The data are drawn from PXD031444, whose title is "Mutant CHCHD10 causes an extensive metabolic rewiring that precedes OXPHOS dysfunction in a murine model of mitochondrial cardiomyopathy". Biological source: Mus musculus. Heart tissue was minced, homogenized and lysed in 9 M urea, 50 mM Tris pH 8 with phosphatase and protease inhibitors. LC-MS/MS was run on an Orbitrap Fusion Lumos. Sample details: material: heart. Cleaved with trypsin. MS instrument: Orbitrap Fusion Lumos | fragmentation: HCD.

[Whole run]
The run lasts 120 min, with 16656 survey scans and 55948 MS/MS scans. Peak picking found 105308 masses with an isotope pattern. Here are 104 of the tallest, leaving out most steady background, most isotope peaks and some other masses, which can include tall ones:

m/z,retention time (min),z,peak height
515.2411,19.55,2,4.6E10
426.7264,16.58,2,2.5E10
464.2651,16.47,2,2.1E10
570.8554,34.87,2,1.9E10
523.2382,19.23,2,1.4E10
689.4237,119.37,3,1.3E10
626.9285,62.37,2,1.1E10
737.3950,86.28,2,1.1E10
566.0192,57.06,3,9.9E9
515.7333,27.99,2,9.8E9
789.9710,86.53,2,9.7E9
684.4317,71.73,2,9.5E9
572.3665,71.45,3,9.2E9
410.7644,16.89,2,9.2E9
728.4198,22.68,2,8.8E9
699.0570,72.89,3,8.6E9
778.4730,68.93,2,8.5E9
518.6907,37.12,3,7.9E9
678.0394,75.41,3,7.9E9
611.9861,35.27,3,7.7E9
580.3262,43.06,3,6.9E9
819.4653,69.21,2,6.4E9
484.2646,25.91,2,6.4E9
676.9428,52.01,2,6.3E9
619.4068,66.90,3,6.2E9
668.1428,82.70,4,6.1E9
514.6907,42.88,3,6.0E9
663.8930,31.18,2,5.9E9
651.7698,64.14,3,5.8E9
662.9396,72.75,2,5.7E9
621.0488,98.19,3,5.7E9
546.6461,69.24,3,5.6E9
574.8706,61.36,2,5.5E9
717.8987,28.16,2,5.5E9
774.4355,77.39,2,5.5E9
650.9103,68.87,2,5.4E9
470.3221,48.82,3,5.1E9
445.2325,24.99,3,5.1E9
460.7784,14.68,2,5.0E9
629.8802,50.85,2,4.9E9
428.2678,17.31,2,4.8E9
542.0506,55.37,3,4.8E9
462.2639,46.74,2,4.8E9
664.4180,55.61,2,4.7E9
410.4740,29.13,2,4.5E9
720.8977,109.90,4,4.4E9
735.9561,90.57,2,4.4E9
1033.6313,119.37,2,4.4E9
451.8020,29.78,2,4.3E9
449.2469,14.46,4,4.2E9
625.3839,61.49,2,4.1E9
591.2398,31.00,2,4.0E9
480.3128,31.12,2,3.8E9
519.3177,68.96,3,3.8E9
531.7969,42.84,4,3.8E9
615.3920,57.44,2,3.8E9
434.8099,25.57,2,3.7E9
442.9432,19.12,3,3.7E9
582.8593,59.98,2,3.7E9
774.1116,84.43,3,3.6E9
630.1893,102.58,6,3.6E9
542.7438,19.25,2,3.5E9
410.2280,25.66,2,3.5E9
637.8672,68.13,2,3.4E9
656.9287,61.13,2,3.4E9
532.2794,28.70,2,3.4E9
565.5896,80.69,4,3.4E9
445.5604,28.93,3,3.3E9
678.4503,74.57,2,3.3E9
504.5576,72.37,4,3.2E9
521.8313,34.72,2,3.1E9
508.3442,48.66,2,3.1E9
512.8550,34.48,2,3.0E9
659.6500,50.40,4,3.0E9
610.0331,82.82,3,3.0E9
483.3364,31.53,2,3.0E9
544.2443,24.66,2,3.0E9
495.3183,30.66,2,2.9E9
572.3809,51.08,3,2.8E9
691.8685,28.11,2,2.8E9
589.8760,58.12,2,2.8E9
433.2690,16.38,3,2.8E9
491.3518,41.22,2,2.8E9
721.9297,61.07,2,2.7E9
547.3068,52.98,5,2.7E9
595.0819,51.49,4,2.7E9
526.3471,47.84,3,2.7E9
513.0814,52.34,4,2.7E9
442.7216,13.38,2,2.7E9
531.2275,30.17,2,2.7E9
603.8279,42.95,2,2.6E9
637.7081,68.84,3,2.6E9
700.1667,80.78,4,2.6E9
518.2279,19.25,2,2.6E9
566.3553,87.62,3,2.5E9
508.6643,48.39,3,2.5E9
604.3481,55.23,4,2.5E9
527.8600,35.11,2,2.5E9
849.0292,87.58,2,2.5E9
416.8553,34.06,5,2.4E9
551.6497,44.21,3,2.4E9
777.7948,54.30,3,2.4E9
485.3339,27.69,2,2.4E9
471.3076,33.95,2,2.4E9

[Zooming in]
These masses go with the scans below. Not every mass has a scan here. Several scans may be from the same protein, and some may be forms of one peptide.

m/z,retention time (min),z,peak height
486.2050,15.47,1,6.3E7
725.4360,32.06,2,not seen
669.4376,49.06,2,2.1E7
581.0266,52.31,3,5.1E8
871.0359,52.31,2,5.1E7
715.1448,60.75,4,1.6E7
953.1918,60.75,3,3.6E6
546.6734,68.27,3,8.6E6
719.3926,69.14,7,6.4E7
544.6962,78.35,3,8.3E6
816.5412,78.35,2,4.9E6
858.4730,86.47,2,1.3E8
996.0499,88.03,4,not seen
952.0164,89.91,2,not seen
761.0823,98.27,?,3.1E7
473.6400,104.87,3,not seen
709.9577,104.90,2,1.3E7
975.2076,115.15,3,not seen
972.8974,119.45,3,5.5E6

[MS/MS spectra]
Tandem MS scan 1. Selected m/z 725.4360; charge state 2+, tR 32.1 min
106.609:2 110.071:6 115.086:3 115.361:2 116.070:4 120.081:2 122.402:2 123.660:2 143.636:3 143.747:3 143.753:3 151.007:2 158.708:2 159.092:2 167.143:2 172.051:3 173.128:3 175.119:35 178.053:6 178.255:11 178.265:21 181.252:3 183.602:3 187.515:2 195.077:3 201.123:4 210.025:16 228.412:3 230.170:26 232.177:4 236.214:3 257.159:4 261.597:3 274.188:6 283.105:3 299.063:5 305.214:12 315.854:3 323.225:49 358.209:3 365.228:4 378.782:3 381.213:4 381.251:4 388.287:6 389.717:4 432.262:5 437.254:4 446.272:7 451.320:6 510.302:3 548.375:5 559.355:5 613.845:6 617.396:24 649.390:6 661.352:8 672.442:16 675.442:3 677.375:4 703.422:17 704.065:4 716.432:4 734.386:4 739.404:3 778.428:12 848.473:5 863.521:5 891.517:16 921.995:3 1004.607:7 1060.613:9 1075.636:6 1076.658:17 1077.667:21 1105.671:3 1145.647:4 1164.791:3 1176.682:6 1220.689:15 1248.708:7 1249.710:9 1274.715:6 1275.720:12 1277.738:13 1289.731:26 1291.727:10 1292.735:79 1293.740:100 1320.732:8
Possible sequences:
- TDK(+304.21)ELIATVR, probability 99%
Identified fragments:
* 175.119 = y1
* 257.159 = y2-NH3
* 274.188 = y2
* 305.214 = cleaved tag
* 358.209 = y3-NH3
* 437.254 = b5-H2O^2+
* 446.272 = y4
* 559.355 = y5
* 617.396 = y8^2+
* 649.390 = b3
* 672.442 = y6
* 716.432 = p-H2O^2+
* 778.428 = b4
* 863.521 = a5
* 891.517 = b5
* 1004.607 = b6
* 1075.636 = b7
* 1176.682 = b8

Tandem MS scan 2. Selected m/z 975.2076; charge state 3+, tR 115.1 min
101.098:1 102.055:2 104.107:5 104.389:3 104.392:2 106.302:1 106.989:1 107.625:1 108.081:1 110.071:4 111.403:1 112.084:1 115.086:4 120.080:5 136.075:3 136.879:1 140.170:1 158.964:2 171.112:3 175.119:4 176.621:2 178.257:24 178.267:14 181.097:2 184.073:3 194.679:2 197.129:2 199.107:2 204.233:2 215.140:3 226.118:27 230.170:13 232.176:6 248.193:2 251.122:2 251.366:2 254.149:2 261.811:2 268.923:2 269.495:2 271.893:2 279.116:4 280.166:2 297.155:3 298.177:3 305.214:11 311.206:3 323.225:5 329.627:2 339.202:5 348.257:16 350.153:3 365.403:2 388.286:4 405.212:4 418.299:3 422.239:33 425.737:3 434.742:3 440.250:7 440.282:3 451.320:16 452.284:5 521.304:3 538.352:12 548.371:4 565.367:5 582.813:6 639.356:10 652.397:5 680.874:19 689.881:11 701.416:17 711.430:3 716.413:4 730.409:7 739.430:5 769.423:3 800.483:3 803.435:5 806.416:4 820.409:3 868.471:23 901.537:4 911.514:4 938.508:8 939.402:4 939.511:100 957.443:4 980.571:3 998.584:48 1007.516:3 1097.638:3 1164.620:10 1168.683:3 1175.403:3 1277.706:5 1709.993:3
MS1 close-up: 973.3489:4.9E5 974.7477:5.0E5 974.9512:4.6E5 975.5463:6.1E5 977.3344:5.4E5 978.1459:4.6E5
Possible sequences:
- (+304.21)-FLSSEAPQITVFMAVPTVYSK(+304.21), probability 99%
Identified fragments:
* 102.055 = immonium E
* 120.080 = immonium F
* 136.075 = immonium Y
* 171.112 = internal AV
* 181.097 = internal PT-H2O
* 197.129 = internal VP
* 199.107 = internal PT
* 215.140 = internal IT
* 226.118 = internal PQ
* 251.122 = internal FM-CO
* 279.116 = internal FM
* 280.166 = internal VPT-H2O
* 297.155 = internal APQ
* 298.177 = internal VPT
* 305.214 = cleaved tag
* 339.202 = internal PQI
* 350.153 = internal FMA
* 440.250 = internal PQIT
* 451.320 = y1
* 452.284 = b1
* 538.352 = y2
* 565.367 = b2
* 652.397 = b3
* 701.416 = y3
* 739.430 = b4
* 800.483 = y4
* 868.471 = b5
* 901.537 = y5
* 911.514 = a6
* 939.511 = b6
* 980.571 = y6-H2O
* 998.584 = y6
* 1164.620 = b8
* 1168.683 = y8
* 1277.706 = b9

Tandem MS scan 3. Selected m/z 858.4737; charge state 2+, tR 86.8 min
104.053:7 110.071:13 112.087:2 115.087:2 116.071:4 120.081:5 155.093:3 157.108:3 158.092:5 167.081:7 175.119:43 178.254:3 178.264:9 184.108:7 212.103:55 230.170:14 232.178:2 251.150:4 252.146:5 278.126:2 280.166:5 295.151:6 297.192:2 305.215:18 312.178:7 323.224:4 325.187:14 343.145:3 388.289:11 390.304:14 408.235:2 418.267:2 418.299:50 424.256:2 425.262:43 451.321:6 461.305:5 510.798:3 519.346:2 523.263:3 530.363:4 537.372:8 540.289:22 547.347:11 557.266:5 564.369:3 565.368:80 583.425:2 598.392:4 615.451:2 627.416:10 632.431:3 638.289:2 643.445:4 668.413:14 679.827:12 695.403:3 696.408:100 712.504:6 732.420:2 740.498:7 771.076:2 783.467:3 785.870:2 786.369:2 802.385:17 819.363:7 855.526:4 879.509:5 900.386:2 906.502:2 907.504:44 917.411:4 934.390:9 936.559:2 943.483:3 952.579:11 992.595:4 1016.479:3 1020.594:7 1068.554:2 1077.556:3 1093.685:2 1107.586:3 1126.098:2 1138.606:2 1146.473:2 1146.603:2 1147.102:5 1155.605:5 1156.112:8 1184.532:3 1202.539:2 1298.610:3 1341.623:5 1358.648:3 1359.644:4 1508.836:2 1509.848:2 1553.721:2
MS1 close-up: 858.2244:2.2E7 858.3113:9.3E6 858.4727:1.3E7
Possible sequences: unassigned
Part of the spectrum fits: (+304.21)-LFMPNLVPPK(+304.21)IPDGERVDFDDIHR, charge 4, m/z 857.97; its peaks: y1 175.119, y2 312.178, y3 425.262, y4 540.289, b2 565.368, b3 696.408, y6 802.385, b5 907.504, y7 917.411, y8 1016.479, y11 1358.648

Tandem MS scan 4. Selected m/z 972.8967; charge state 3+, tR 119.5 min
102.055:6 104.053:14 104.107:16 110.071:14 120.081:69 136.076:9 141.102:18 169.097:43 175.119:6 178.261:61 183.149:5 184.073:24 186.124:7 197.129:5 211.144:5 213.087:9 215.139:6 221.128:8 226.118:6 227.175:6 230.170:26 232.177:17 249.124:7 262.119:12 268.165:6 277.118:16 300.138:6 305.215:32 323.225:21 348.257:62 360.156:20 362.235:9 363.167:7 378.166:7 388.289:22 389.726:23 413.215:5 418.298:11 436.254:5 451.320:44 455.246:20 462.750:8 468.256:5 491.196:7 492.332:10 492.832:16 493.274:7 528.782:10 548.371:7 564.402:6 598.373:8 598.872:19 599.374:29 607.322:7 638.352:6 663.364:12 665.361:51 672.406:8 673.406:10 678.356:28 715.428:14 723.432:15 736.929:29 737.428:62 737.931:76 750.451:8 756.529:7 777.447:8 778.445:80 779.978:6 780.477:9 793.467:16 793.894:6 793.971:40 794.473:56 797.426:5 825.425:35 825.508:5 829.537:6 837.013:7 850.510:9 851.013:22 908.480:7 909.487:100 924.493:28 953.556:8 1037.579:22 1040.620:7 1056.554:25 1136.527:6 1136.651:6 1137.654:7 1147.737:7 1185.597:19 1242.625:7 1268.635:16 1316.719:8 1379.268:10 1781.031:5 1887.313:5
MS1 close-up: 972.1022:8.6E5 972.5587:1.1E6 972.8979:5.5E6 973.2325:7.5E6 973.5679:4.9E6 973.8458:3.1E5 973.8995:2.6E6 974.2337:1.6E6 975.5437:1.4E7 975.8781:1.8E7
Possible sequences:
- (+304.21)-GMGGAFVLVLYDEIK(+304.21)K(+304.21)YT, probability 90%
Identified fragments:
* 102.055 = y1-H2O
* 104.053 = immonium M
* 120.081 = immonium F
* 136.076 = immonium Y
* 305.215 = cleaved tag
* 362.235 = b1
* 493.274 = b2
* 607.322 = b4
* 678.356 = b5
* 715.428 = y3
* 797.426 = a6
* 825.425 = b6
* 924.493 = b7
* 1037.579 = b8
* 1136.651 = b9
* 1137.654 = b9 M+1
* 1147.737 = y4
* 1781.031 = y9

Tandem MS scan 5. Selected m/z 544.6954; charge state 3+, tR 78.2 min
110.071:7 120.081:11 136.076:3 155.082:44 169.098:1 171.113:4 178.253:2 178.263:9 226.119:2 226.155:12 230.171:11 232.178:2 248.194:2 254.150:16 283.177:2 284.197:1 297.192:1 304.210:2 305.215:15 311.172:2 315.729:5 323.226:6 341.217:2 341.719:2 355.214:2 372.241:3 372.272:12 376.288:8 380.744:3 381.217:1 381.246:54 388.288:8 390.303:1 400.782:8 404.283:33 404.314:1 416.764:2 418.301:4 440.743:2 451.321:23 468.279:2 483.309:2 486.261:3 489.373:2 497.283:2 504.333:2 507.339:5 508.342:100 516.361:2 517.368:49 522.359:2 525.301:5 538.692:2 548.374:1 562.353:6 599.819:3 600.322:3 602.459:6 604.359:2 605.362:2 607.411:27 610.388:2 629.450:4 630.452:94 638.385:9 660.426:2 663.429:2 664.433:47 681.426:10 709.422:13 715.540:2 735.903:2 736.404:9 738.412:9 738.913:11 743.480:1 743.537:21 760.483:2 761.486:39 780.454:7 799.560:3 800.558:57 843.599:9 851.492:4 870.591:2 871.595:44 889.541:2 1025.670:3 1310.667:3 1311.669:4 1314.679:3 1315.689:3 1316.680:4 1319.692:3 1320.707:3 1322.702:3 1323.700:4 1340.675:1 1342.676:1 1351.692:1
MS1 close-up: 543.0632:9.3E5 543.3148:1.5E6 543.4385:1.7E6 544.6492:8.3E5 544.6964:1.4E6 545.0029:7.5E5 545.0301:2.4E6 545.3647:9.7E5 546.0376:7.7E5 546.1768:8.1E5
Possible sequences:
- (+304.21)-VLLLGAPGVGK(+304.21), probability 99%
Identified fragments:
* 155.082 = internal PG
* 169.098 = internal AP
* 171.113 = internal LG
* 226.119 = internal GAP
* 254.150 = internal PGV
* 284.197 = internal LLG
* 304.210 = y3^2+
* 305.215 = cleaved tag
* 311.172 = internal PGVG
* 376.288 = a1
* 381.246 = y5^2+
* 404.283 = b1
* 416.764 = y6^2+
* 451.321 = y1
* 489.373 = a2
* 508.342 = y2
* 517.368 = b2
* 538.692 = p-H2O^3+
* 602.459 = a3
* 607.411 = y3
* 630.452 = b3
* 664.433 = y4
* 715.540 = a4
* 743.537 = b4
* 761.486 = y5
* 800.558 = b5
* 843.599 = a6
* 871.595 = b6
* 889.541 = y7
* 1025.670 = b8

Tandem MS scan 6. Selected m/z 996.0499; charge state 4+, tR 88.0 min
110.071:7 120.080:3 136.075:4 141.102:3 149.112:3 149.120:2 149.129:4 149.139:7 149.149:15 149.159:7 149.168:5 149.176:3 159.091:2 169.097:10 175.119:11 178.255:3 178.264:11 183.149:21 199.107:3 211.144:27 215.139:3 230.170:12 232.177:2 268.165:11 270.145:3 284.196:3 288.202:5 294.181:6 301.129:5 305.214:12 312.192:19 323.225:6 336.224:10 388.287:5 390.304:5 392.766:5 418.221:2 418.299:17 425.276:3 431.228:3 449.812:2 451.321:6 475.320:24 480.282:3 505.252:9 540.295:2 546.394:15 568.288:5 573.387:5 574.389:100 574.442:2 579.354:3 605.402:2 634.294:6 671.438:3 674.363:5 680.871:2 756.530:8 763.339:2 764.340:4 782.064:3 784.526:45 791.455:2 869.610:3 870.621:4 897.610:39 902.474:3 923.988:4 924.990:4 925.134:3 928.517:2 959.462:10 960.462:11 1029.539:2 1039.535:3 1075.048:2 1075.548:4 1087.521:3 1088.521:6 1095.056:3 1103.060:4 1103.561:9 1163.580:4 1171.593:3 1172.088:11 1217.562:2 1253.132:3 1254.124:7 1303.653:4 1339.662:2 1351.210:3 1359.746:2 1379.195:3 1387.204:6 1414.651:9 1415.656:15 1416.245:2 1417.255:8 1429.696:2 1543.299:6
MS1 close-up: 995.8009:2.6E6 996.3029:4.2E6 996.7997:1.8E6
Possible sequences:
- (+304.21)-LGVPLLPLTPAVYHGATEK(+304.21)PTEQPVEESGWR as its M+1 isotope, probability 65%
- (+304.21)-LGVPLLPLTPAVYHGATEK(+304.21)PTEQ(+0.98)PVEESGWR, probability 20%
- anything else, probability 15%
A deamidated peptide is hard to tell from a heavier isotope of the unmodified one.
Identified fragments (first sequence):
* 110.071 = immonium H
* 136.075 = immonium Y
* 141.102 = internal PA-CO
* 159.091 = immonium W
* 169.097 = internal PA
* 175.119 = y1
* 183.149 = internal PL-CO
* 199.107 = internal TP
* 211.144 = internal PL
* 215.139 = internal LT
* 268.165 = internal PAV
* 270.145 = internal TPA
* 294.181 = internal PLT-H2O
* 301.129 = internal YH
* 305.214 = cleaved tag
* 312.192 = internal PLT
* 390.304 = a1
* 418.221 = y3
* 418.299 = b1
* 425.276 = internal LPLT
* 431.228 = internal PAVY
* 475.320 = b2
* 480.282 = internal PLTPA
* 505.252 = y4
* 546.394 = a3
* 568.288 = internal PAVYH
* 574.389 = b3
* 579.354 = internal PLTPAV
* 634.294 = y5
* 671.438 = b4
* 756.530 = a5
* 763.339 = y6
* 764.340 = y6 M+1
* 784.526 = b5
* 869.610 = a6
* 870.621 = a6 M+1
* 897.610 = b6
* 923.988 = y13^2+
* 959.462 = y8
* 960.462 = y8 M+1
* 1087.521 = y9
* 1088.521 = y9 M+1
* 1103.060 = y17^2+
* 1103.561 = y17^2+ M+1
* 1171.593 = y18^2+
* 1172.088 = y18^2+ M+1
* 1253.132 = y19^2+
* 1414.651 = y12
* 1415.656 = y12 M+1

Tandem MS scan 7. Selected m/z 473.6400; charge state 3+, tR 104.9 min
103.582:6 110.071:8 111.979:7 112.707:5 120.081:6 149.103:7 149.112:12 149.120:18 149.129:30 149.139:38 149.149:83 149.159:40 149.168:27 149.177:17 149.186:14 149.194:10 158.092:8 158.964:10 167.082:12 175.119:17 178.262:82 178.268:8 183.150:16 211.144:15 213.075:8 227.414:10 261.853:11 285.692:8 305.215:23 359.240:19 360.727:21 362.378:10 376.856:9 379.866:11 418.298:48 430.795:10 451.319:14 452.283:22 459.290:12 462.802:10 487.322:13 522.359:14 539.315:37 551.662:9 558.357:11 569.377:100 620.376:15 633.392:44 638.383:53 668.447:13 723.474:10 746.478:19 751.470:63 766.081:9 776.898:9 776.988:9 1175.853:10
Possible sequences:
- (+304.21)-FSVLVPLLAR, probability 99%
Identified fragments:
* 120.081 = immonium F
* 158.092 = y1-NH3
* 175.119 = y1
* 305.215 = cleaved tag
* 359.240 = y3
* 452.283 = b1
* 539.315 = b2
* 569.377 = y5
* 620.376 = b3-H2O
* 638.383 = b3
* 668.447 = y6
* 723.474 = a4
* 751.470 = b4

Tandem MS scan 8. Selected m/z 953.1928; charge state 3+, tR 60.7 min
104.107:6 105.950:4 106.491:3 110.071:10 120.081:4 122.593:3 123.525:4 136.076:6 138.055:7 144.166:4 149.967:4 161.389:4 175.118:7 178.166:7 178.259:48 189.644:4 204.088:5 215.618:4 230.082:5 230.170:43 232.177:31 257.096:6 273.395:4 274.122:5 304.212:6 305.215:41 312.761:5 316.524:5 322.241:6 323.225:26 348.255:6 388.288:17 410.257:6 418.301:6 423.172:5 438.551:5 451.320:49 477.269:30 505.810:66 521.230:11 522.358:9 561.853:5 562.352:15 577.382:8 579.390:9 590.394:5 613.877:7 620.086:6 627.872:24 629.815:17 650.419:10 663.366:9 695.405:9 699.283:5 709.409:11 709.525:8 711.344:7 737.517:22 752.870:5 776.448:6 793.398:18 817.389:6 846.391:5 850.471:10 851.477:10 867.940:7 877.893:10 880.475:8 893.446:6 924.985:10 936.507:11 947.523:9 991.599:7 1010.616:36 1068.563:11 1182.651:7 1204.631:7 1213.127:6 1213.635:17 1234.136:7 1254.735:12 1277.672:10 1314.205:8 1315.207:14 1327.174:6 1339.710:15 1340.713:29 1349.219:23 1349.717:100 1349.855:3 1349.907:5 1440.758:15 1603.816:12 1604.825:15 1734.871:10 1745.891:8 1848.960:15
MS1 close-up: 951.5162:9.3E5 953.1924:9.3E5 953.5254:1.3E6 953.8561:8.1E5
Possible sequences:
- (+304.21)-K(+304.21)GTDIMYTGTLDC(+57.02)WRK(+304.21), probability 99%
Identified fragments:
* 136.076 = immonium Y
* 304.212 = y2^2+
* 305.215 = cleaved tag
* 451.320 = y1
* 477.269 = y4^2+
* 505.810 = b4^2+
* 562.352 = b5^2+
* 590.394 = y2-NH3
* 627.872 = b6^2+
* 709.409 = b7^2+
* 709.525 = a1
* 737.517 = b1
* 867.940 = y11^2+
* 936.507 = y4-NH3
* 947.523 = p-NH3^3+
* 1010.616 = b4
* 1068.563 = y5
* 1254.735 = b6
* 1339.710 = y8
* 1440.758 = y9
* 1603.816 = y10
* 1604.825 = y10 M+1
* 1734.871 = y11

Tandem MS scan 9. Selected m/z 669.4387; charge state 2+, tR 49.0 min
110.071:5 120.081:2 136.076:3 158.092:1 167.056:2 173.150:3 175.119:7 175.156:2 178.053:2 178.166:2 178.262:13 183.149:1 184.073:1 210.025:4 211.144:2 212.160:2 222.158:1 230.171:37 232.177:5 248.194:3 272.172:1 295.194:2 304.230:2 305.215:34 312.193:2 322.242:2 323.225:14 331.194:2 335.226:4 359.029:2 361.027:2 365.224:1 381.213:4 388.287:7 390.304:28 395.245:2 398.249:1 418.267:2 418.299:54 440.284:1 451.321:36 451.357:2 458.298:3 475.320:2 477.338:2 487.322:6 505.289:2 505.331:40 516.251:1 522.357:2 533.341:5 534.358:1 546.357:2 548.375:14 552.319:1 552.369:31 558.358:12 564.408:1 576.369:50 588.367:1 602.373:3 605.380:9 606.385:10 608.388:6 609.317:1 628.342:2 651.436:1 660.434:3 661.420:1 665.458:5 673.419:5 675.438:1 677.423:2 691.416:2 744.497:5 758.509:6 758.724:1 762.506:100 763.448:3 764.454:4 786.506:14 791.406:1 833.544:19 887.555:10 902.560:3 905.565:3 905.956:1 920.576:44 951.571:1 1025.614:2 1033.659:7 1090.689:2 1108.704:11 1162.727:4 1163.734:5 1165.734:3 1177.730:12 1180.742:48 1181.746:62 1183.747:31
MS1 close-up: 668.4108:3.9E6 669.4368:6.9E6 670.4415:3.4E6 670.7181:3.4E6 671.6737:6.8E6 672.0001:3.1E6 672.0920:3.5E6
Possible sequences:
- (+304.21)-ISAPLTK(+304.21), probability 99%
Identified fragments:
* 183.149 = internal PL-CO
* 211.144 = internal PL
* 305.215 = cleaved tag
* 312.193 = internal PLT
* 390.304 = a1
* 418.299 = b1
* 451.321 = y1
* 477.338 = a2
* 487.322 = b2-H2O
* 505.331 = b2
* 534.358 = y2-H2O
* 548.375 = a3
* 552.369 = y2
* 558.358 = b3-H2O
* 576.369 = b3
* 660.434 = p-H2O^2+
* 665.458 = y3
* 673.419 = b4
* 744.497 = y4-H2O
* 758.509 = a5
* 762.506 = y4
* 786.506 = b5
* 833.544 = y5
* 887.555 = b6
* 902.560 = y6-H2O
* 920.576 = y6

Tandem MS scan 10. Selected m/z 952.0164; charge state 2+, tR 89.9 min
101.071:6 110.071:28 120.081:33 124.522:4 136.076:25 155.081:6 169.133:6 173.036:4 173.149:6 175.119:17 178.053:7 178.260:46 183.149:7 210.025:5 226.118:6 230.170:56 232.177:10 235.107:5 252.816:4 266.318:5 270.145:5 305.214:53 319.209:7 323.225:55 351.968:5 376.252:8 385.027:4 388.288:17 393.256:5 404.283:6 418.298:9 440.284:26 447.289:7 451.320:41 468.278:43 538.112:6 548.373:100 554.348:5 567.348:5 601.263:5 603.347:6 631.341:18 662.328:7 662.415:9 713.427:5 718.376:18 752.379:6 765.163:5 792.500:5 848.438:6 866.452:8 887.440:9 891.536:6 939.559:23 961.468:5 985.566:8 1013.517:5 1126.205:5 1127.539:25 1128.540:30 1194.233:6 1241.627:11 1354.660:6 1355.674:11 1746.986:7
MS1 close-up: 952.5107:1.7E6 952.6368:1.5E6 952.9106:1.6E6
Possible sequences:
- (+304.21)-YYSFFDLNPK(+304.21) as its M+1 isotope, probability 75%
- anything else, probability 25%
Identified fragments:
* 120.081 = immonium F
* 136.076 = immonium Y
* 305.214 = cleaved tag
* 440.284 = a1
* 451.320 = y1
* 468.278 = b1
* 548.373 = y2
* 603.347 = a2
* 631.341 = b2
* 662.415 = y3
* 718.376 = b3
* 1127.539 = b6
* 1128.540 = b6 M+1
* 1354.660 = b8
* 1355.674 = b8 M+1

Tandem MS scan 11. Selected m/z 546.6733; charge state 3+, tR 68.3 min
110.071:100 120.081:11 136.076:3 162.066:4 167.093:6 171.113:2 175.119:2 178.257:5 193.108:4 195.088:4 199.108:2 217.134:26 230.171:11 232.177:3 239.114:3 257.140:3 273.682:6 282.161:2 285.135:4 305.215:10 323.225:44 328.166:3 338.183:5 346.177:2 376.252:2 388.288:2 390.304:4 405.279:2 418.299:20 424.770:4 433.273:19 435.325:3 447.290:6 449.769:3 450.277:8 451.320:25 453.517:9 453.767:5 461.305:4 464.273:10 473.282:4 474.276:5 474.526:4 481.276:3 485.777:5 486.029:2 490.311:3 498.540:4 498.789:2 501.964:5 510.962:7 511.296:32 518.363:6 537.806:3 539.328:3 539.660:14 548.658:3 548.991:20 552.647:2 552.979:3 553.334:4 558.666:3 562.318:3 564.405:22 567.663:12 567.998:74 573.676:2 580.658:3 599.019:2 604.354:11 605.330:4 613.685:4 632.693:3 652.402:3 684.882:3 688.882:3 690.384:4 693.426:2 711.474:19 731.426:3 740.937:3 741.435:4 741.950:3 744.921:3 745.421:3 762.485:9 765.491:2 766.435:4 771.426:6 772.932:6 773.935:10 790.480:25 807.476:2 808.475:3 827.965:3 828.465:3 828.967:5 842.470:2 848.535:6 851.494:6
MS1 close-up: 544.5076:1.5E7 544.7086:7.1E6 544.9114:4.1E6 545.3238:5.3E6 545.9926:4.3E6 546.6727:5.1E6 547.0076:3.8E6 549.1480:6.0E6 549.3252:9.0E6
Possible sequences:
- (+304.21)-IQPFHFIK(+304.21), probability 99%
Identified fragments:
* 110.071 = immonium H
* 120.081 = immonium F
* 305.215 = cleaved tag
* 390.304 = a1
* 418.299 = b1
* 424.770 = y4^2+
* 451.320 = y1
* 464.273 = b5^2+
* 518.363 = a2
* 537.806 = b6^2+
* 564.405 = y2
* 711.474 = y3
* 762.485 = a4
* 790.480 = b4
* 848.535 = y4

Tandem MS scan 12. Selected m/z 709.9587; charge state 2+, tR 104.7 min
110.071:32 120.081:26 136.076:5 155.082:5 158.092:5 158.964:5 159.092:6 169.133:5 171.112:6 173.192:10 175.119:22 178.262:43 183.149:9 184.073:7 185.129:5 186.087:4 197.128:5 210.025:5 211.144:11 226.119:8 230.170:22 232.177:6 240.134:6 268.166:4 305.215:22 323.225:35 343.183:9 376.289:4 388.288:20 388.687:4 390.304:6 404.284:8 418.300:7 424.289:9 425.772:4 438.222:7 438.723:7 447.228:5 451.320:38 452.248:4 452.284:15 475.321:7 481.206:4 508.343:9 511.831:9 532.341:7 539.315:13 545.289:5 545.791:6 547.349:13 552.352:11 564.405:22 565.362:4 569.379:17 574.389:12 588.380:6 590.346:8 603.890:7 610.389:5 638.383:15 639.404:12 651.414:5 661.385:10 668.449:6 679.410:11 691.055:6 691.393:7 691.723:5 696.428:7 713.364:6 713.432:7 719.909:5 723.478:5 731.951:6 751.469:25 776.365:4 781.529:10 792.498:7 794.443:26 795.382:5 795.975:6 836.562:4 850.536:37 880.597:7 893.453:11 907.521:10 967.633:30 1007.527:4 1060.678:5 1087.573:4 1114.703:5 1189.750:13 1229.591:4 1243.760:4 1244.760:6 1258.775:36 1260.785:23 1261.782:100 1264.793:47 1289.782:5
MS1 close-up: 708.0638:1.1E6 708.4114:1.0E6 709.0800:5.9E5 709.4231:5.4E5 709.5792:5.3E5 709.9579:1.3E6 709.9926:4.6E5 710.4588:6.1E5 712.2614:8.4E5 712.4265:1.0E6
The same neutral mass as scan 7, in a different charge state and at about the same time. The peaks in common include that scan's b1, b2, b3, b4, y1, y5 and y6.
Possible sequences:
- (+304.21)-FSVLVPLLAR, probability 99%
Identified fragments:
* 120.081 = immonium F
* 158.092 = y1-NH3
* 175.119 = y1
* 305.215 = cleaved tag
* 424.289 = a1
* 452.284 = b1
* 539.315 = b2
* 552.352 = y5-NH3
* 569.379 = y5
* 610.389 = a3
* 638.383 = b3
* 651.414 = y6-NH3
* 668.449 = y6
* 723.478 = a4
* 751.469 = b4
* 781.529 = y7
* 850.536 = b5
* 880.597 = y8
* 967.633 = y9
* 1060.678 = b7

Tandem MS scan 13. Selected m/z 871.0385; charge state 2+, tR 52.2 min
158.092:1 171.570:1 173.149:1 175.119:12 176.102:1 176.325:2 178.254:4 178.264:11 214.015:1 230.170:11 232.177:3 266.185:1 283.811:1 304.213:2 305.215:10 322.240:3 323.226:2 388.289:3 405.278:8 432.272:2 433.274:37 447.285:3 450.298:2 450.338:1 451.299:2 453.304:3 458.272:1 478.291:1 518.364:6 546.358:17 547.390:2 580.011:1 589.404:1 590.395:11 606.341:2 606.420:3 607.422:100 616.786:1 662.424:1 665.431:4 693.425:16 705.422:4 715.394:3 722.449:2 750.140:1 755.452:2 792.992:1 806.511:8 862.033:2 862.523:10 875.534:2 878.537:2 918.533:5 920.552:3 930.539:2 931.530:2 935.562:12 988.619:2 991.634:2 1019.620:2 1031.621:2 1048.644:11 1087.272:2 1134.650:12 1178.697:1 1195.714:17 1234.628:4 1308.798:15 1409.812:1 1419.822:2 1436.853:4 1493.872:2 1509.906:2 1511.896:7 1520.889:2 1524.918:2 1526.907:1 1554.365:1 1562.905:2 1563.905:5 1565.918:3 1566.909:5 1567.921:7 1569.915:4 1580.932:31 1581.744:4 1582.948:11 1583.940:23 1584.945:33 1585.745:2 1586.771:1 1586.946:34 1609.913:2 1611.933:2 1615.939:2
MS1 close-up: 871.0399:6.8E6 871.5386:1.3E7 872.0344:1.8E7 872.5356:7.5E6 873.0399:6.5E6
Possible sequences:
- (+304.21)-QIFLGGVDK(+304.21)R, probability 99%
Identified fragments:
* 158.092 = y1-NH3
* 175.119 = y1
* 305.215 = cleaved tag
* 405.278 = a1
* 433.274 = b1
* 518.364 = a2
* 546.358 = b2
* 590.395 = y2-NH3
* 607.422 = y2
* 665.431 = a3
* 693.425 = b3
* 705.422 = y3-NH3
* 722.449 = y3
* 806.511 = b4
* 862.033 = p-H2O^2+
* 862.523 = p-NH3^2+
* 878.537 = y5
* 918.533 = y6-NH3
* 920.552 = b6
* 935.562 = y6
* 991.634 = a7
* 1019.620 = b7
* 1031.621 = y7-NH3
* 1048.644 = y7
* 1134.650 = b8
* 1178.697 = y8-NH3
* 1195.714 = y8
* 1308.798 = y9

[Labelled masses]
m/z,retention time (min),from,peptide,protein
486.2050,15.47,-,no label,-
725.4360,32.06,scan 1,TDK(+304.21)ELIATVR,Flot2
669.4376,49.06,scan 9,(+304.21)-ISAPLTK(+304.21),Flot2
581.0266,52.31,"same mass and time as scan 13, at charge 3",(+304.21)-QIFLGGVDK(+304.21)R,Slc25a5
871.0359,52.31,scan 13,(+304.21)-QIFLGGVDK(+304.21)R,Slc25a5
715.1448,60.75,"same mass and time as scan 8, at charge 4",(+304.21)-K(+304.21)GTDIMYTGTLDC(+57.02)WRK(+304.21),Slc25a5
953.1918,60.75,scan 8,(+304.21)-K(+304.21)GTDIMYTGTLDC(+57.02)WRK(+304.21),Slc25a5
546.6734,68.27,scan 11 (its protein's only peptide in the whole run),(+304.21)-IQPFHFIK(+304.21),Fbxo22 (rests on one peptide)
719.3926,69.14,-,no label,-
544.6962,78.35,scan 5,(+304.21)-VLLLGAPGVGK(+304.21),Rrad
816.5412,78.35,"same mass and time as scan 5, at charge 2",(+304.21)-VLLLGAPGVGK(+304.21),Rrad
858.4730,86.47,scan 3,no label,-
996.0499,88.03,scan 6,(+304.21)-LGVPLLPLTPAVYHGATEK(+304.21)PTEQPVEESGWR as its M+1 isotope (uncertain),Acsf3
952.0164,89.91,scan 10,(+304.21)-YYSFFDLNPK(+304.21) as its M+1 isotope (uncertain),"Fermt2, if the peptide is right"
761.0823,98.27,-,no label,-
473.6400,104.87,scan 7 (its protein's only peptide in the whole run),(+304.21)-FSVLVPLLAR,Nudt7 (rests on one peptide)
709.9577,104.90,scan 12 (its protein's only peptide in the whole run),(+304.21)-FSVLVPLLAR,Nudt7 (rests on one peptide)
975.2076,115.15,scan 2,(+304.21)-FLSSEAPQITVFMAVPTVYSK(+304.21),Acsf3
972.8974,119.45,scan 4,(+304.21)-GMGGAFVLVLYDEIK(+304.21)K(+304.21)YT,Slc25a5

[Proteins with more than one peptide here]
- Scans 1 and 9: 2 peptides of Flotillin-2 (Flot2, Q60634). These scans cover residues 278-287 and 371-377 of its 428 residues.
- Scans 2 and 6: 2 peptides of Malonate--CoA ligase ACSF3, mitochondrial (Acsf3, Q3URE1). These scans cover residues 163-193 and 279-299 of its 583 residues.
- Scans 4, 8 and 13: 3 peptides of ADP/ATP translocase 2 (Slc25a5, P51881). These scans cover residues 97-106, 245-260 and 281-298 of its 298 residues.